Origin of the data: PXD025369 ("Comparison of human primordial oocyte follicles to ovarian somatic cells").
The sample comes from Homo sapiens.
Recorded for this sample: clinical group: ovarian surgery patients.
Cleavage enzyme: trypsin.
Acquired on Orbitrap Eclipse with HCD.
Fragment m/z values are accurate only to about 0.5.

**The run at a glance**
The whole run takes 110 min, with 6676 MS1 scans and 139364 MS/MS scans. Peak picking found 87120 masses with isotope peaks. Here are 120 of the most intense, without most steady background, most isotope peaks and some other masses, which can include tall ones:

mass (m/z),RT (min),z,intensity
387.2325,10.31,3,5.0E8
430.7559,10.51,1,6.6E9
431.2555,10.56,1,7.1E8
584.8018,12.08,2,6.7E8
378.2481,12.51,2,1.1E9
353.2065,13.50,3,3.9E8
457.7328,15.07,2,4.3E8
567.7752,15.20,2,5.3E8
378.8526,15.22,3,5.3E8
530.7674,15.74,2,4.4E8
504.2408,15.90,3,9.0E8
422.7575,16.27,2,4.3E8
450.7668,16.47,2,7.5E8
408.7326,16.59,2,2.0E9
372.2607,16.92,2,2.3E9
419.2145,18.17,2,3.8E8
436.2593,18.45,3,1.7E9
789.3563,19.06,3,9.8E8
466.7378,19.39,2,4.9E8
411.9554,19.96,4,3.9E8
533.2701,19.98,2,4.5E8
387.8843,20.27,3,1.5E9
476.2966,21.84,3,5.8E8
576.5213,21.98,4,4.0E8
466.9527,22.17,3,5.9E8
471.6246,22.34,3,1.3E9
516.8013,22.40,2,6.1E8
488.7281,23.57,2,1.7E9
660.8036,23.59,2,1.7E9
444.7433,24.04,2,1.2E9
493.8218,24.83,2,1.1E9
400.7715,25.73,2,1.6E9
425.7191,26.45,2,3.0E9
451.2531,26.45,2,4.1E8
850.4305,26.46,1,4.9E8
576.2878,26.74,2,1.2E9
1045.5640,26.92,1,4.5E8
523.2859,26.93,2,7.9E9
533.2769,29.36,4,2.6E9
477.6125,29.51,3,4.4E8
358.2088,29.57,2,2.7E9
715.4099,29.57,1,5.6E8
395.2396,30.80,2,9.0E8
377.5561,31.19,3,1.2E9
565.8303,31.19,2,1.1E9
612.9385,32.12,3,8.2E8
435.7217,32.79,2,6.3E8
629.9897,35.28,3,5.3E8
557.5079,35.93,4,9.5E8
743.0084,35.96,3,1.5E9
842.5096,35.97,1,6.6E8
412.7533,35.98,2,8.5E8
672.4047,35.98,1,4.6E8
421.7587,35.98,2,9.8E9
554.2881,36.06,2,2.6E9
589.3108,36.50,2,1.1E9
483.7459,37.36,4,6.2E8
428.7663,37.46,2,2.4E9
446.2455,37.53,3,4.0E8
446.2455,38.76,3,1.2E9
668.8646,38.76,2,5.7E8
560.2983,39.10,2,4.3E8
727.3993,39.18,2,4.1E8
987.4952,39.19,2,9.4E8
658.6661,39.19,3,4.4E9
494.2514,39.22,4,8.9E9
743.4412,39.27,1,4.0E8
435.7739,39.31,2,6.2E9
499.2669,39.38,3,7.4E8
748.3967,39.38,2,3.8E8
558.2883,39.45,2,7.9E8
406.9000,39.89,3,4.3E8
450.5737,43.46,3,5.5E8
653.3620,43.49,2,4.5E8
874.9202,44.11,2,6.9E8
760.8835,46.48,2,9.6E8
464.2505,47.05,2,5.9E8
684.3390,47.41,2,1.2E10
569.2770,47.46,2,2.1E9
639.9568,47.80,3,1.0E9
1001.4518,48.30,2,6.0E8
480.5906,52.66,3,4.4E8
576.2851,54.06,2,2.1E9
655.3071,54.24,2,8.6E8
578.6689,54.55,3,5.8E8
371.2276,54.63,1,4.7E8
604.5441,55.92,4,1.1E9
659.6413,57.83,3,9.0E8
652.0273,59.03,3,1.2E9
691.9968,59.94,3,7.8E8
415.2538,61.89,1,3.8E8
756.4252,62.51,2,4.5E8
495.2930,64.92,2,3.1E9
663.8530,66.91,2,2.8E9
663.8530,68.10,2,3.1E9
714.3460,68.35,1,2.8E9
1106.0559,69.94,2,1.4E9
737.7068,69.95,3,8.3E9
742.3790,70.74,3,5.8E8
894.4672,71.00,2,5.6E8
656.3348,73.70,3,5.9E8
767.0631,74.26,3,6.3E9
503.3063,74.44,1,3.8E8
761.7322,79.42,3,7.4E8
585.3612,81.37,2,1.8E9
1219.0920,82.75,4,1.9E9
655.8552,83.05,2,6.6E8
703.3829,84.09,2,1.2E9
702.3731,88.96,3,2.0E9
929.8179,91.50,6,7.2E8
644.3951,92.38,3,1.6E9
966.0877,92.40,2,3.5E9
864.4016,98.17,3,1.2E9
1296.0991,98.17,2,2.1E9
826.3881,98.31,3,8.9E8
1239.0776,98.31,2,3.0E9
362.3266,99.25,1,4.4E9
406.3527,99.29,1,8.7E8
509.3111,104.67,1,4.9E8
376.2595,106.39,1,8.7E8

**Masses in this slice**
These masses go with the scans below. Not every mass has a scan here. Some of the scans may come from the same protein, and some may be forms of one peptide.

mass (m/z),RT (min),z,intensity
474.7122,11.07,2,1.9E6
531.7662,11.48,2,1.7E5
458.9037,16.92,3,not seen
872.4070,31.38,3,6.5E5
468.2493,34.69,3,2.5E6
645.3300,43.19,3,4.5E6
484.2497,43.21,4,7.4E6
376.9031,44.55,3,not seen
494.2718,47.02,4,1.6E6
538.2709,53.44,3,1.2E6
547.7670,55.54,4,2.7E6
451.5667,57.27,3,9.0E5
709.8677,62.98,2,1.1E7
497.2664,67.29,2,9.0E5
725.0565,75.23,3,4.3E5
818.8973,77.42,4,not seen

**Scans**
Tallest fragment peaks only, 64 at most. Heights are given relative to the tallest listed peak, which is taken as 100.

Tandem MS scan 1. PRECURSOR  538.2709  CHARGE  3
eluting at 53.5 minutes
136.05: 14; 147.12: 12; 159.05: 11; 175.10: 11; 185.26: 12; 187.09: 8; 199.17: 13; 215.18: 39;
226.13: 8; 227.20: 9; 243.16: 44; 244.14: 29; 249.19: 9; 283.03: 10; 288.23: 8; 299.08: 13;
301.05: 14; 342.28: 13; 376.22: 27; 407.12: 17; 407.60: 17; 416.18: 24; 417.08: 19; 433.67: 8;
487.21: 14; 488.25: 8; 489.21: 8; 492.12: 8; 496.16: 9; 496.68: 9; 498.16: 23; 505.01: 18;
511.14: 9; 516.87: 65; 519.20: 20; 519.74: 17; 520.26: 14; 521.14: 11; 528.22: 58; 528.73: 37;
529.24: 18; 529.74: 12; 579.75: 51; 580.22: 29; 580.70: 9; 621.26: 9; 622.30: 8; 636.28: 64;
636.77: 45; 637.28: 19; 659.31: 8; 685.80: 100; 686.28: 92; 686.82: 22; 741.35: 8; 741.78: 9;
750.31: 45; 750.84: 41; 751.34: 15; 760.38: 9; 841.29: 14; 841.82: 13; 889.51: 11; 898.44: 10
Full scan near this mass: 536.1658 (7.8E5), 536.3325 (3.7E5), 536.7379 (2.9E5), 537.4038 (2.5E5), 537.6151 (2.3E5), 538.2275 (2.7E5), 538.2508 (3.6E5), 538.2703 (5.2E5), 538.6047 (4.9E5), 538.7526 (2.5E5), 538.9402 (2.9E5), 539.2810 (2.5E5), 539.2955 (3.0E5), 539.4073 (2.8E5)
Labelled peaks: {"immonium Y": 136.05, "y1": 175.10, "a2": 215.18, "b2": 243.16, "b3": 342.28, "y6(2+)": 376.22, "y7(2+)": 433.67, "y8-18(2+)": 489.21, "b8(2+)": 496.16, "y8(2+)": 498.16, "y9(2+)": 579.75, "y10(2+)": 636.28, "y11(2+)": 685.80, "y12(2+)": 750.31}
ID: IEVLYEDEGFRSR
Reliability: 99%

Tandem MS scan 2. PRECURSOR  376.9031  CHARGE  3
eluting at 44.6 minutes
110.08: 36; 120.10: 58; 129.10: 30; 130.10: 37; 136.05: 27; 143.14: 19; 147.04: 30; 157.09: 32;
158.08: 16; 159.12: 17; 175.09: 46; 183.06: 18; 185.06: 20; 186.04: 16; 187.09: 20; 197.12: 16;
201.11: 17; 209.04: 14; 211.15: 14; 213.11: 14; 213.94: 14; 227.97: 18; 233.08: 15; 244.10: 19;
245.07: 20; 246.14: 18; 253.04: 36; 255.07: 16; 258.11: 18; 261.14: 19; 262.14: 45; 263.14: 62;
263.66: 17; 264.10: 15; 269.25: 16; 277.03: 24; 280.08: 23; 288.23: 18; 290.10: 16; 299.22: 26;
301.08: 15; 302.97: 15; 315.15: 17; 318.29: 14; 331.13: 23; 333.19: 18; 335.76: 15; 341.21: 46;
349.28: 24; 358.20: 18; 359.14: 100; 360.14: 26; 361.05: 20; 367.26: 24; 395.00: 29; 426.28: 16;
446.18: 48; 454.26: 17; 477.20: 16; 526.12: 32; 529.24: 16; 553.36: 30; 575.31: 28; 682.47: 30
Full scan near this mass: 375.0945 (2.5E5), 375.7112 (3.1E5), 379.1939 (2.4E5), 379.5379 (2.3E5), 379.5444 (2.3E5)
Labelled peaks: {"a2 or y1-18": 157.09, "y1": 175.09, "b2": 185.06, "y2-18": 244.10, "y2-17": 245.07, "y2": 262.14, "y5(2+)": 288.23, "b3": 341.21, "y3-17": 358.20, "y4": 446.18, "b4": 454.26, "b9(2+)": 477.20, "b5": 553.36, "y5": 575.31, "b6": 682.47}
ID: ALRLVEAISR picked at isotope +1
Reliability: 99%

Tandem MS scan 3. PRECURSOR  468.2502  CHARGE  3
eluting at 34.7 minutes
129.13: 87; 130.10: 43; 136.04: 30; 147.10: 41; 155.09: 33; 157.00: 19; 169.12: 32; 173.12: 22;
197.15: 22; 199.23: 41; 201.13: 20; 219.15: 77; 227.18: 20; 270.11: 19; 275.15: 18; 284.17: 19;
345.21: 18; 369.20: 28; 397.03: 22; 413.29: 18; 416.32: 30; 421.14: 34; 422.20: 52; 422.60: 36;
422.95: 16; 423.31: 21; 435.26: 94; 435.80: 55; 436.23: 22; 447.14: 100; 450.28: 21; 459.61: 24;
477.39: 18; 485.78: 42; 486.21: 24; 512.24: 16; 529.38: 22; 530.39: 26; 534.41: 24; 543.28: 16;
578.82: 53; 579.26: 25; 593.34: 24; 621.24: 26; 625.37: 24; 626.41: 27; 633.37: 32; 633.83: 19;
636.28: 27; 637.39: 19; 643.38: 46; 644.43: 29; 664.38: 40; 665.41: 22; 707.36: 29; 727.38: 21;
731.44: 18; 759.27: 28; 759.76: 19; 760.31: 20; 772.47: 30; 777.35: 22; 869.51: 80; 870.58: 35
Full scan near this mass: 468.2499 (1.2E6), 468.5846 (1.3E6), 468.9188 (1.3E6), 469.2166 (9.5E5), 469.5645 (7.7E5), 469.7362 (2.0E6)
Labelled peaks: {"y1-18": 129.13, "y1": 147.10, "a2": 219.15, "y3": 416.32, "y7(2+)": 435.26, "y8(2+)": 485.78, "y4": 529.38, "y9(2+)": 543.28, "y10(2+)": 578.82, "y5-18": 625.37, "y5-17": 626.41, "y5": 643.38, "y6": 772.47, "y7": 869.51, "y7 13C": 870.58}
ID: M(ox)VADTPENLRLK
Reliability: 99%

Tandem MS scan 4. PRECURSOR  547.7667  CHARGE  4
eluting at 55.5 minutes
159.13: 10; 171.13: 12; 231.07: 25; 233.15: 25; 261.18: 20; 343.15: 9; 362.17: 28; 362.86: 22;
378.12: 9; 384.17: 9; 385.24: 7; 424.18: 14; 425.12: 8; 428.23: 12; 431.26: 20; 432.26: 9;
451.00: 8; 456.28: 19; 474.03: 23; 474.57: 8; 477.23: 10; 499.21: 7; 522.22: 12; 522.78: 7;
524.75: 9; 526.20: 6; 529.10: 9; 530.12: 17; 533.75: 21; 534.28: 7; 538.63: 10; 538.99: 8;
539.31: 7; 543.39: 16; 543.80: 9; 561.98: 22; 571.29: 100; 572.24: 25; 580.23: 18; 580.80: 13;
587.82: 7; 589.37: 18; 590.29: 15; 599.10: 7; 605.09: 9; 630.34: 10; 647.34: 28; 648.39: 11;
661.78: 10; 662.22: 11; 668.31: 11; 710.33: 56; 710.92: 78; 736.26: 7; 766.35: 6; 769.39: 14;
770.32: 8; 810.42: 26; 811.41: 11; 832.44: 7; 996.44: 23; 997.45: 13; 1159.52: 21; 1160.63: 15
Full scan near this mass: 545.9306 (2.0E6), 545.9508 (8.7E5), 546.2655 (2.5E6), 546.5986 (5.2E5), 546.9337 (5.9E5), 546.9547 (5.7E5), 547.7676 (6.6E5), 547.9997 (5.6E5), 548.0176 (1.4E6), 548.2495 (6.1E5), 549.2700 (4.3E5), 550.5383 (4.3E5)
Labelled peaks: {"immonium W": 159.13, "b3": 343.15, "a4": 428.23, "y3": 431.26, "b4": 456.28, "y7(2+)": 499.21, "b5": 571.29, "b5 13C": 572.24, "y8(2+)": 580.23, "b10-18(2+)": 587.82, "y5-17": 630.34, "y5": 647.34, "y5 13C": 648.39, "y9(2+)": 661.78, "b6": 668.31, "y10(2+)": 710.33, "b7": 769.39, "b7 13C": 770.32, "y6": 810.42, "y6 13C": 811.41, "y7": 996.44, "y7 13C": 997.45, "y8": 1159.52, "y8 13C": 1160.63}
ID: REGIDPTPYYWYTDQRK
Reliability: 99%

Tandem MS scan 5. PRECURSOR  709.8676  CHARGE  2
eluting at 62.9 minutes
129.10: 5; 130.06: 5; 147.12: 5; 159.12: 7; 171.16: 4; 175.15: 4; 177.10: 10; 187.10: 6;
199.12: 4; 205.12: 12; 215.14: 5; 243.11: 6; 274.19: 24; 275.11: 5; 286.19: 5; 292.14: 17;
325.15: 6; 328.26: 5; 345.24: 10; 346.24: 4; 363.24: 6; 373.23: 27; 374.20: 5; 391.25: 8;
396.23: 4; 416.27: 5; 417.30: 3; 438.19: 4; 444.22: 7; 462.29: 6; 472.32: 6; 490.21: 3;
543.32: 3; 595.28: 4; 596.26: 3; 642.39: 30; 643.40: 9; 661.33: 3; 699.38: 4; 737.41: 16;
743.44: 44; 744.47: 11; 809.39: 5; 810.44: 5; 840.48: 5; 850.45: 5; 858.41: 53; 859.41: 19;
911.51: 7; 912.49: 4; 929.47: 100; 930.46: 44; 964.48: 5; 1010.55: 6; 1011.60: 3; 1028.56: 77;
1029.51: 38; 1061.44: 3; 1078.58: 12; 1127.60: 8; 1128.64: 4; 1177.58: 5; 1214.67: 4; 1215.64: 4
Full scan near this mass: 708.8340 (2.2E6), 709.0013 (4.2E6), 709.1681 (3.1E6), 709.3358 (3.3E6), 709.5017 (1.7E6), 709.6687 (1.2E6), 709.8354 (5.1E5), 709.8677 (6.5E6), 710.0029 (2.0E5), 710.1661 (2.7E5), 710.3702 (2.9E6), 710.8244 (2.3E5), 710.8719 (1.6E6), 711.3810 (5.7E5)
Labelled peaks: {"y1": 175.15, "a2": 177.10, "b2-18": 187.10, "b2": 205.12, "b3-18": 274.19, "y2-17": 286.19, "b3": 292.14, "a4": 363.24, "b4-18": 373.23, "b4": 391.25, "y3": 416.27, "a5": 462.29, "b5-18": 472.32, "b5": 490.21, "b6-18": 543.32, "y5": 642.39, "y5 13C": 643.40, "y6": 743.44, "y6 13C": 744.47, "y7-18": 840.48, "y7": 858.41, "y7 13C": 859.41, "y8-18": 911.51, "y8": 929.47, "y8 13C": 930.46, "y9-18": 1010.55, "y9": 1028.56, "y9 13C": 1029.51, "y10": 1127.60, "y10 13C": 1128.64, "y11": 1214.67}
ID: GFSVVADTPELQR
Reliability: 99%

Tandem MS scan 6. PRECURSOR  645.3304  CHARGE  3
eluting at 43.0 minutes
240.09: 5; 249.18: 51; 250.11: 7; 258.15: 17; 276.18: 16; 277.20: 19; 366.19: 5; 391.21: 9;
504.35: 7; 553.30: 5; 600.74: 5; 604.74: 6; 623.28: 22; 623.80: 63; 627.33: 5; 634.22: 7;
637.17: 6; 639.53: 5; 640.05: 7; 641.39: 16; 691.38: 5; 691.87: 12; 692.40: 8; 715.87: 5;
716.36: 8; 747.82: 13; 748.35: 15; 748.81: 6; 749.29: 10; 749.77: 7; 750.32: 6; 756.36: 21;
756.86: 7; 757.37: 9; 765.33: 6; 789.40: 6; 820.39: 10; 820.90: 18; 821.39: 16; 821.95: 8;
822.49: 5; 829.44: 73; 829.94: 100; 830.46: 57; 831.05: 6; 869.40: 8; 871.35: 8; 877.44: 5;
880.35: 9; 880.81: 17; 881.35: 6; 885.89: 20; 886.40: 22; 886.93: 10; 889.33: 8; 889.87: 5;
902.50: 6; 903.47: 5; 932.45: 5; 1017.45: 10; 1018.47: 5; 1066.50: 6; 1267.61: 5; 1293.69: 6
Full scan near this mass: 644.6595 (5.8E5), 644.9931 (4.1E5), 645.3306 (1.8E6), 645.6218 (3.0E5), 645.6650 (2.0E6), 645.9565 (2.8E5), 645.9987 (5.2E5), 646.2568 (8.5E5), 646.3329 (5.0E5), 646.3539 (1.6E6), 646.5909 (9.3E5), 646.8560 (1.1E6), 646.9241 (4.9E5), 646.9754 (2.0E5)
Labelled peaks: {"a2": 249.18, "y2-18": 258.15, "y2": 276.18, "b2": 277.20, "y3": 391.21, "y4": 504.35, "b4": 553.30, "y5-18": 623.28, "y5": 641.39, "b5-17": 692.40, "b11(2+)": 715.87, "y12(2+)": 748.35, "y6": 756.36, "y13-18(2+)": 820.39, "y13(2+)": 829.44, "y7": 869.40, "y14(2+) or b14-17(2+)": 886.40, "b10": 1293.69}
ID: YLYLRNNQIDHIDEK
Reliability: 99%

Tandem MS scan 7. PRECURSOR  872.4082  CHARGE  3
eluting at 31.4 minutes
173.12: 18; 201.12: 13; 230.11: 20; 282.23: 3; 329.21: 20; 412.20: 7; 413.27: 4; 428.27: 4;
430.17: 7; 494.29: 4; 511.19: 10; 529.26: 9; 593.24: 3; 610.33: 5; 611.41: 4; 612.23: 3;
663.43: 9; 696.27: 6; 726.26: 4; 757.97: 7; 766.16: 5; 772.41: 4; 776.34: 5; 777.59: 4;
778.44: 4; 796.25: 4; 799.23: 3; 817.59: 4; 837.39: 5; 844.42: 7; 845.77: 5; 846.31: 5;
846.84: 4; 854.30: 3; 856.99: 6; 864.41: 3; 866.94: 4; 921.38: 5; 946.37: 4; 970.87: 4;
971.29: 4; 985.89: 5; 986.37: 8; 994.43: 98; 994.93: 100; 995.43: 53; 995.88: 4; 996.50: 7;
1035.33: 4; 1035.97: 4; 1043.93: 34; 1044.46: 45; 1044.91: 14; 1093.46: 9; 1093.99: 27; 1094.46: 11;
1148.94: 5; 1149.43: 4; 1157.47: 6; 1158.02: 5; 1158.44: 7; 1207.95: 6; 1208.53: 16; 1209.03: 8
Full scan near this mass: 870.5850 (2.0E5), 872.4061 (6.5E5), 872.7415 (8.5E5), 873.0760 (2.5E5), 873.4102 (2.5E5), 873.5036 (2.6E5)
Labelled peaks: {"a2": 173.12, "b2": 201.12, "b4-18": 412.20, "b4": 430.17, "b5-18": 511.19, "b5": 529.26, "b6-18": 610.33, "y5 or y17(3+)": 663.43, "y13(2+)": 817.59, "y14(2+)": 845.77, "y7": 921.38, "y17(2+)": 994.43, "y18(2+)": 1044.46, "y19(2+)": 1093.99, "y20(2+)": 1157.47, "y21(2+)": 1208.53}
ID: TVTQVVPAEGQENGQREEEEEEK
Reliability: 99%

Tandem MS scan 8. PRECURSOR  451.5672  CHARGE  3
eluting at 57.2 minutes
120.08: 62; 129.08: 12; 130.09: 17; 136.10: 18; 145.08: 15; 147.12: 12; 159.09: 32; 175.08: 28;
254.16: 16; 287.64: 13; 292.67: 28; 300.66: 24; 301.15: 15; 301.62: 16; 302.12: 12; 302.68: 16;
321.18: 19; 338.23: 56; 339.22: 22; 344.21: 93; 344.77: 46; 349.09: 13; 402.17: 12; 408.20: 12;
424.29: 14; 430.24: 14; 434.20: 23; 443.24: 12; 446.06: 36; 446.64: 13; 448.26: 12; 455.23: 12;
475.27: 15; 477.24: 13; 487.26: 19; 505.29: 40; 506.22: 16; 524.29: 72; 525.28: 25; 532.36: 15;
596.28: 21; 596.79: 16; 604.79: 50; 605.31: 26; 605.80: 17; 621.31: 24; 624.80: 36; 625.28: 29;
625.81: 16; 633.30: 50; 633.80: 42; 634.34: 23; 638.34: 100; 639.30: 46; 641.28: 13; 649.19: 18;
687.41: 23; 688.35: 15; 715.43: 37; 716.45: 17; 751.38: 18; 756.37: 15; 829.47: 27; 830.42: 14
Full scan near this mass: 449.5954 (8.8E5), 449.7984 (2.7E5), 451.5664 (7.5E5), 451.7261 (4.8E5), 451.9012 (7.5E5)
Labelled peaks: {"immonium F": 120.08, "immonium Y": 136.10, "b2": 145.08, "immonium W": 159.09, "y1": 175.08, "y2-17": 321.18, "y2": 338.23, "b4-18": 430.24, "b4": 448.26, "b5-18": 487.26, "b5": 505.29, "b5 13C": 506.22, "y3": 524.29, "y3 13C": 525.28, "y9(2+)": 604.79, "y4-17": 621.31, "y10(2+)": 633.30, "y4": 638.34, "y4 13C": 639.30, "b7": 715.43, "b7 13C": 716.45, "y5": 751.38, "b8": 829.47, "b8 13C": 830.42}
ID: SGFRGPLNWYR
Reliability: 99%

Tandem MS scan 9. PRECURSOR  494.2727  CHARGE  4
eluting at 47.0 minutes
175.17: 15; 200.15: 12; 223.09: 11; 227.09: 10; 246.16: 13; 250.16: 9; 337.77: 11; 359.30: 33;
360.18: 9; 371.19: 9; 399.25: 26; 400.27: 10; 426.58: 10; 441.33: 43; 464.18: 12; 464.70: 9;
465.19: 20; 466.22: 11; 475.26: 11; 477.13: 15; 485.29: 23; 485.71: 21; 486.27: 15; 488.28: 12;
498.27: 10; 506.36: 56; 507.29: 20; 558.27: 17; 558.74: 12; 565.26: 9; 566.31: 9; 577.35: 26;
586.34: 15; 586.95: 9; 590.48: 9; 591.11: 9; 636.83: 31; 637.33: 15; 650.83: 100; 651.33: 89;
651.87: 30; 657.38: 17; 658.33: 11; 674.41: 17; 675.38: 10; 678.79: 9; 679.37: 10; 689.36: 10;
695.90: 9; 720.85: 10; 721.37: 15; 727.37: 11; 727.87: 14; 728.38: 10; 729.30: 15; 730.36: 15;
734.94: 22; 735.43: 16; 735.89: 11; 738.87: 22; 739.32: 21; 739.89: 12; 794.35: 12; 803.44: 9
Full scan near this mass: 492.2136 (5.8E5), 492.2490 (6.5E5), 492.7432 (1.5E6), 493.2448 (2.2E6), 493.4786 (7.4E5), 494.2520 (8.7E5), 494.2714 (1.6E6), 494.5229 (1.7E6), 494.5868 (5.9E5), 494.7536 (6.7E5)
Labelled peaks: {"y1": 175.17, "b3(2+)": 200.15, "y2": 246.16, "y3": 359.30, "y3 13C": 360.18, "b3": 399.25, "b3 13C": 400.27, "b4": 498.27, "y4": 506.36, "y4 13C": 507.29, "y5": 577.35, "b10(2+)": 586.34, "b11(2+)": 650.83, "y6-17": 657.38, "y6": 674.41, "y6 13C": 675.38, "b13(2+)": 734.94, "y13(2+)": 738.87, "y7": 803.44}
ID: RNQVSYVRPAEPAFLAR
Reliability: 99%

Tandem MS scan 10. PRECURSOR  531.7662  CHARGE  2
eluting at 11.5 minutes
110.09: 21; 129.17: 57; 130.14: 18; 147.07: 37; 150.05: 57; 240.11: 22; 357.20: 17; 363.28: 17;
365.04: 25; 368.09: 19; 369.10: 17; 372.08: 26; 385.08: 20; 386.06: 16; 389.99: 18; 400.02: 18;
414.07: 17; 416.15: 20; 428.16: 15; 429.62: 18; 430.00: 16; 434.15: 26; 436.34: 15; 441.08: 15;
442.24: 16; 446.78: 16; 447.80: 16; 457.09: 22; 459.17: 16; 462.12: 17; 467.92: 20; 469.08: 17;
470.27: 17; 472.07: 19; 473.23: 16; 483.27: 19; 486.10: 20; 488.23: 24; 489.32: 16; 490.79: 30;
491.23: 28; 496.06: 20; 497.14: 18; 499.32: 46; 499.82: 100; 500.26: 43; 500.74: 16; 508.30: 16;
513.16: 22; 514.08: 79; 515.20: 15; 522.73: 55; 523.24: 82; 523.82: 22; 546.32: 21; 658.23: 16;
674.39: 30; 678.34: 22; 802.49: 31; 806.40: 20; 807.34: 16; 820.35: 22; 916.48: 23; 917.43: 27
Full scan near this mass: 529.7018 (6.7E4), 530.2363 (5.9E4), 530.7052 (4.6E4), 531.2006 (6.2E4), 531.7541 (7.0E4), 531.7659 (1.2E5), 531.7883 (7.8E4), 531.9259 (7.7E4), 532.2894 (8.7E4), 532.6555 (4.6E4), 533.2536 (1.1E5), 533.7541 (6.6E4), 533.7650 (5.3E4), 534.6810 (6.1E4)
Labelled peaks: {"y1-18": 129.17, "y1": 147.07, "b2-17": 240.11, "a3": 357.20, "b3-17": 368.09, "b3": 385.08, "y8(2+)": 467.92, "b4": 514.08, "b4 13C": 515.20, "prec-18(2+)": 522.73, "y6": 678.34, "y7": 806.40, "b8 or y8-18": 916.48, "y8-17": 917.43}
ID: QQQEM(ox)LAAK
Reliability: 95%

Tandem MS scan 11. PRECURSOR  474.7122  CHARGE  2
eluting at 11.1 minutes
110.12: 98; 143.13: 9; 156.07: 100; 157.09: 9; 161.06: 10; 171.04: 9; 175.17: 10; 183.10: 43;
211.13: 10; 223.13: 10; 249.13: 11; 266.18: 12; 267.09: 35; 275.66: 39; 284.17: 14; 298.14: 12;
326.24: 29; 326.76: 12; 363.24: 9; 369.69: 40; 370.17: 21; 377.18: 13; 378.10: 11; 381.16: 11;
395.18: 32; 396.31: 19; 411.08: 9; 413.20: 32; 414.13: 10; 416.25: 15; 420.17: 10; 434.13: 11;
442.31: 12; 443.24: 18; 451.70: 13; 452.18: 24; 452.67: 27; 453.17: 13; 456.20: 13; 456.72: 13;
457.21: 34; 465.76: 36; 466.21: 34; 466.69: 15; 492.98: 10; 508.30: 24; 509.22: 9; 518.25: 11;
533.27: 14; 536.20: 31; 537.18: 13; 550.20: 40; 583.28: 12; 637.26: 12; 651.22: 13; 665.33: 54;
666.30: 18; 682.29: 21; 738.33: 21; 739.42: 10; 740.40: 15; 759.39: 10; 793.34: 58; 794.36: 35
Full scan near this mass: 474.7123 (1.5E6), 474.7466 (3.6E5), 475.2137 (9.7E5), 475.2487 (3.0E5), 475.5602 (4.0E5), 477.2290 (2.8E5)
Labelled peaks: {"immonium H": 110.12, "b2": 183.10, "b3-18": 266.18, "b3-17": 267.09, "b3": 284.17, "y3": 413.20, "y3 13C": 414.13, "prec-18(2+)": 465.76, "b5-18": 518.25, "b5": 536.20, "b5 13C": 537.18, "y5": 665.33, "y5 13C": 666.30}
ID: (pyro)-QATHDHEK
Reliability: 85%
Alternative assignments: (pyro)-QATDHHEK, 5%
These differ by one swap of neighbours.

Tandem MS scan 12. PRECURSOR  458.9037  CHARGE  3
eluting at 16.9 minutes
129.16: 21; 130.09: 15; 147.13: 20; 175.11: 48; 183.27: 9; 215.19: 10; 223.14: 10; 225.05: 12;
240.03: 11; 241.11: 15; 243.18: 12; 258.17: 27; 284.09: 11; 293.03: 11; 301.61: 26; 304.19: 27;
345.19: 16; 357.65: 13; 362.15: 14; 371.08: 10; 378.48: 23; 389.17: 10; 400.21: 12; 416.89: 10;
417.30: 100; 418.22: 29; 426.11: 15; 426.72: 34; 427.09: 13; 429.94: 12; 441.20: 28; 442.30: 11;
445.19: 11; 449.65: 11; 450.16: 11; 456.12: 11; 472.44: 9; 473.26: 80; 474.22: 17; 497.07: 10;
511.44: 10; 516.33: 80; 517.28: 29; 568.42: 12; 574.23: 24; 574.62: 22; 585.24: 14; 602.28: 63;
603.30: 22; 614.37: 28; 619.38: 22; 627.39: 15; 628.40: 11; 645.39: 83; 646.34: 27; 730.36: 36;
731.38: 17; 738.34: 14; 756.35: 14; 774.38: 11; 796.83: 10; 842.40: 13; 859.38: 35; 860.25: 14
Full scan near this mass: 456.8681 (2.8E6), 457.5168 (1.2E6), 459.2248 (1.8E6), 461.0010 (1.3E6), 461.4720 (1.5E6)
Labelled peaks: {"y1": 175.11, "b2-17": 241.11, "b2": 258.17, "b5(2+)": 301.61, "y2": 304.19, "b3": 345.19, "y3-17": 400.21, "y3": 417.30, "y3 13C": 418.22, "b4": 473.26, "b4 13C": 474.22, "y4": 516.33, "y4 13C": 517.28, "b5": 602.28, "b5 13C": 603.30, "y5": 645.39, "y5 13C": 646.34, "b6": 730.36, "b6 13C": 731.38, "b7": 859.38, "b7 13C": 860.25}
ID: TRSQEQEVLER
Reliability: 99%

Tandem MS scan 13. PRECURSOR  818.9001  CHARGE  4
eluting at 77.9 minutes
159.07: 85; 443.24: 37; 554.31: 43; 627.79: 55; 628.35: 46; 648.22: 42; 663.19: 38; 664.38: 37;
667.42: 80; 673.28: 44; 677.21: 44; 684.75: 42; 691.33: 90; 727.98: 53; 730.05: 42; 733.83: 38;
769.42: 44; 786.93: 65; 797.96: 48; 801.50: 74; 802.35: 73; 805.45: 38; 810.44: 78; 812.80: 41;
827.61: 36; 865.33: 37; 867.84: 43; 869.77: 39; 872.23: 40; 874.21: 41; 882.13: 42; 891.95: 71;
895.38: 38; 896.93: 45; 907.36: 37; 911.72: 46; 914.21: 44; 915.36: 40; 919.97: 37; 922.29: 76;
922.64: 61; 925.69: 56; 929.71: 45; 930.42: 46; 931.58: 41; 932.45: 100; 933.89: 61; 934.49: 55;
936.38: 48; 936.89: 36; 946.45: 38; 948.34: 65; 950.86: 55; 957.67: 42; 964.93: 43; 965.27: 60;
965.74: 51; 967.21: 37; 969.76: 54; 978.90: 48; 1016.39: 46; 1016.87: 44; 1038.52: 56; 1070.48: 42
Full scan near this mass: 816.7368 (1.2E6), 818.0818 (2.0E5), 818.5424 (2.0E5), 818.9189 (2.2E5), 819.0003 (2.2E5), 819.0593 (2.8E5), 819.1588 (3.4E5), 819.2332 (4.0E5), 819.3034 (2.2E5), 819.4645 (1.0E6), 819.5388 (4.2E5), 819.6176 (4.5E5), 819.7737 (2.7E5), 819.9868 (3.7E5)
Labelled peaks: none made
ID: not identified

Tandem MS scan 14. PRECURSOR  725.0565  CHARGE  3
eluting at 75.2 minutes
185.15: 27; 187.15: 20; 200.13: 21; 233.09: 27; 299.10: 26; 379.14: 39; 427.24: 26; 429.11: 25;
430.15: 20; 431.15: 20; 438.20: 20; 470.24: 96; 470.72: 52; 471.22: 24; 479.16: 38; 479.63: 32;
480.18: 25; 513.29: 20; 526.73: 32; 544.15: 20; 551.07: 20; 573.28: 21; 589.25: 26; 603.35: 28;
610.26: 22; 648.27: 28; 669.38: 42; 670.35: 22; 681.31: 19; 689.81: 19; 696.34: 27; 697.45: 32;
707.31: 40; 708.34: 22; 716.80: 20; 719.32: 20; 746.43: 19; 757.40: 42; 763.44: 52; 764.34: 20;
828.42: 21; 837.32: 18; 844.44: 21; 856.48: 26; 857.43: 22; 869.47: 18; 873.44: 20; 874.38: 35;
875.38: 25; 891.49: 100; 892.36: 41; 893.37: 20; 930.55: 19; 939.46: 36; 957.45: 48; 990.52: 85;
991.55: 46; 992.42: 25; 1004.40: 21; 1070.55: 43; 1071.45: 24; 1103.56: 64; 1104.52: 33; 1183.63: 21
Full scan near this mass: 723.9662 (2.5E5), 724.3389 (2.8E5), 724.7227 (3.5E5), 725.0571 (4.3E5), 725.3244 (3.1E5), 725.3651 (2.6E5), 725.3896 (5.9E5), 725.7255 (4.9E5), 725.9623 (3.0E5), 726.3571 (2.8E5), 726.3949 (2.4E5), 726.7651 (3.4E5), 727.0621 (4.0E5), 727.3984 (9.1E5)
Labelled peaks: {"b7(2+)": 379.14, "b9(2+)": 479.16, "b10-18(2+)": 526.73, "b6": 610.26, "y6": 648.27, "y18(3+)": 669.38, "prec-18(3+)": 719.32, "b7": 757.40, "y7 or b14(2+)": 763.44, "a8": 828.42, "b8": 856.48, "y8-18": 873.44, "y8-17": 874.38, "y8-17 13C": 875.38, "y8": 891.49, "y8 13C": 892.36, "b9-18": 939.46, "b9 or b18(2+)": 957.45, "y9": 990.52, "y9 13C": 991.55, "b10": 1070.55, "b10 13C": 1071.45, "y10": 1103.56, "y10 13C": 1104.52, "b11": 1183.63}
ID: PARDLGM(ox)VTILVQDTDTALK
Reliability: 80%
Alternative assignments: P(ox)ARDLGMVTILVQDTDTALK, 5%
The fragments leave the site open.

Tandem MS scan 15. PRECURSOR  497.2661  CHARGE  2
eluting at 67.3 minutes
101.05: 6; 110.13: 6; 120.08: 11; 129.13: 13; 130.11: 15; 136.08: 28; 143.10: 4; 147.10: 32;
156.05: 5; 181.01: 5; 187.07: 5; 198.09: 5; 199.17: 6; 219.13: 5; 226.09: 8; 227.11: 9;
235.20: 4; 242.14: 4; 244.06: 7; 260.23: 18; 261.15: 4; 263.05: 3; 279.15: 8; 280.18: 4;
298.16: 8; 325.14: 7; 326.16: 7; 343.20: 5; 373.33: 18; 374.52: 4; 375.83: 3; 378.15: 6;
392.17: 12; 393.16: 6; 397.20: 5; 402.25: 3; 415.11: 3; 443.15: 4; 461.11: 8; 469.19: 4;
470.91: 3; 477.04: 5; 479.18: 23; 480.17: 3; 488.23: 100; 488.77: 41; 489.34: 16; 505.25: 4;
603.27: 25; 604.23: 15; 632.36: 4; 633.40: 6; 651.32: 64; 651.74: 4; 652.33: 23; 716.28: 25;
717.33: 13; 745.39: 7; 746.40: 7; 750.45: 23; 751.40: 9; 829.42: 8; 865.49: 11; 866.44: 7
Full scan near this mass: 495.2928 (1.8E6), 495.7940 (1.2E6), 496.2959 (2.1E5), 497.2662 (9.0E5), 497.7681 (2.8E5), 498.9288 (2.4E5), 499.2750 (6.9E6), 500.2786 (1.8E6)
Labelled peaks: {"a1": 101.05, "y1-18": 129.13, "y1-17": 130.11, "immonium Y": 136.08, "y1": 147.10, "b2-18": 226.09, "b2-17": 227.11, "y2-18": 242.14, "b2": 244.06, "y2": 260.23, "b3-18": 325.14, "b3": 343.20, "y3": 373.33, "y3 13C": 374.52, "y6(2+)": 375.83, "b5-18": 603.27, "y5-18": 633.40, "y5": 651.32, "b6-18": 716.28, "y6": 750.45, "y6 13C": 751.40, "b7-18": 829.42, "y7": 865.49, "y7 13C": 866.44}
ID: QDVYDLLK
Reliability: 99%

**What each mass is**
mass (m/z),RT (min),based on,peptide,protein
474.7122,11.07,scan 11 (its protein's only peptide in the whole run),(pyro)-QATHDHEK,HMG20A (rests on one peptide)
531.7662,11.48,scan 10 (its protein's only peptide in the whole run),QQQEM(ox)LAAK,HDAC5 (rests on one peptide)
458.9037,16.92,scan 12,TRSQEQEVLER,ACIN1
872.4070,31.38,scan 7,TVTQVVPAEGQENGQREEEEEEK,ACIN1
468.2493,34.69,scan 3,M(ox)VADTPENLRLK,LASP1
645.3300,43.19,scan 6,YLYLRNNQIDHIDEK,LUM
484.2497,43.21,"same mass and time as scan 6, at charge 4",YLYLRNNQIDHIDEK,LUM
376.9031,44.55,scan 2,ALRLVEAISR picked at isotope +1,DYNC1H1
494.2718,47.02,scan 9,RNQVSYVRPAEPAFLAR,KIAA1143
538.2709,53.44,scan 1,IEVLYEDEGFRSR,PSMD1
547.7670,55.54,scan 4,REGIDPTPYYWYTDQRK,NARS1
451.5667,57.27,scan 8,SGFRGPLNWYR,EPHX2
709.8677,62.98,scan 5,GFSVVADTPELQR,LASP1
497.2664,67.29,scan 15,QDVYDLLK,PSMD1
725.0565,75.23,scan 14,PARDLGM(ox)VTILVQDTDTALK (site uncertain),EPHX2
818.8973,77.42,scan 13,unassigned,-

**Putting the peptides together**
- Scans 1 and 15: 2 peptides of 26S proteasome non-ATPase regulatory subunit 1 (PSMD1, Q99460). These scans cover residues 45-57 and 491-498 of its 953 residues.
- Scans 3 and 5: 2 peptides of LIM and SH3 domain protein 1 (LASP1, Q14847). These scans cover residues 64-75 and 97-109 of its 261 residues.
- Scans 7 and 12: 2 peptides of Apoptotic chromatin condensation inducer in the nucleus (ACIN1, Q9UKV3). These scans cover residues 326-336 and 920-942 of its 1341 residues.
- Scans 8 and 14: 2 peptides of Bifunctional epoxide hydrolase 2 (EPHX2, P34913). These scans cover residues 192-211 and 457-467 of its 555 residues.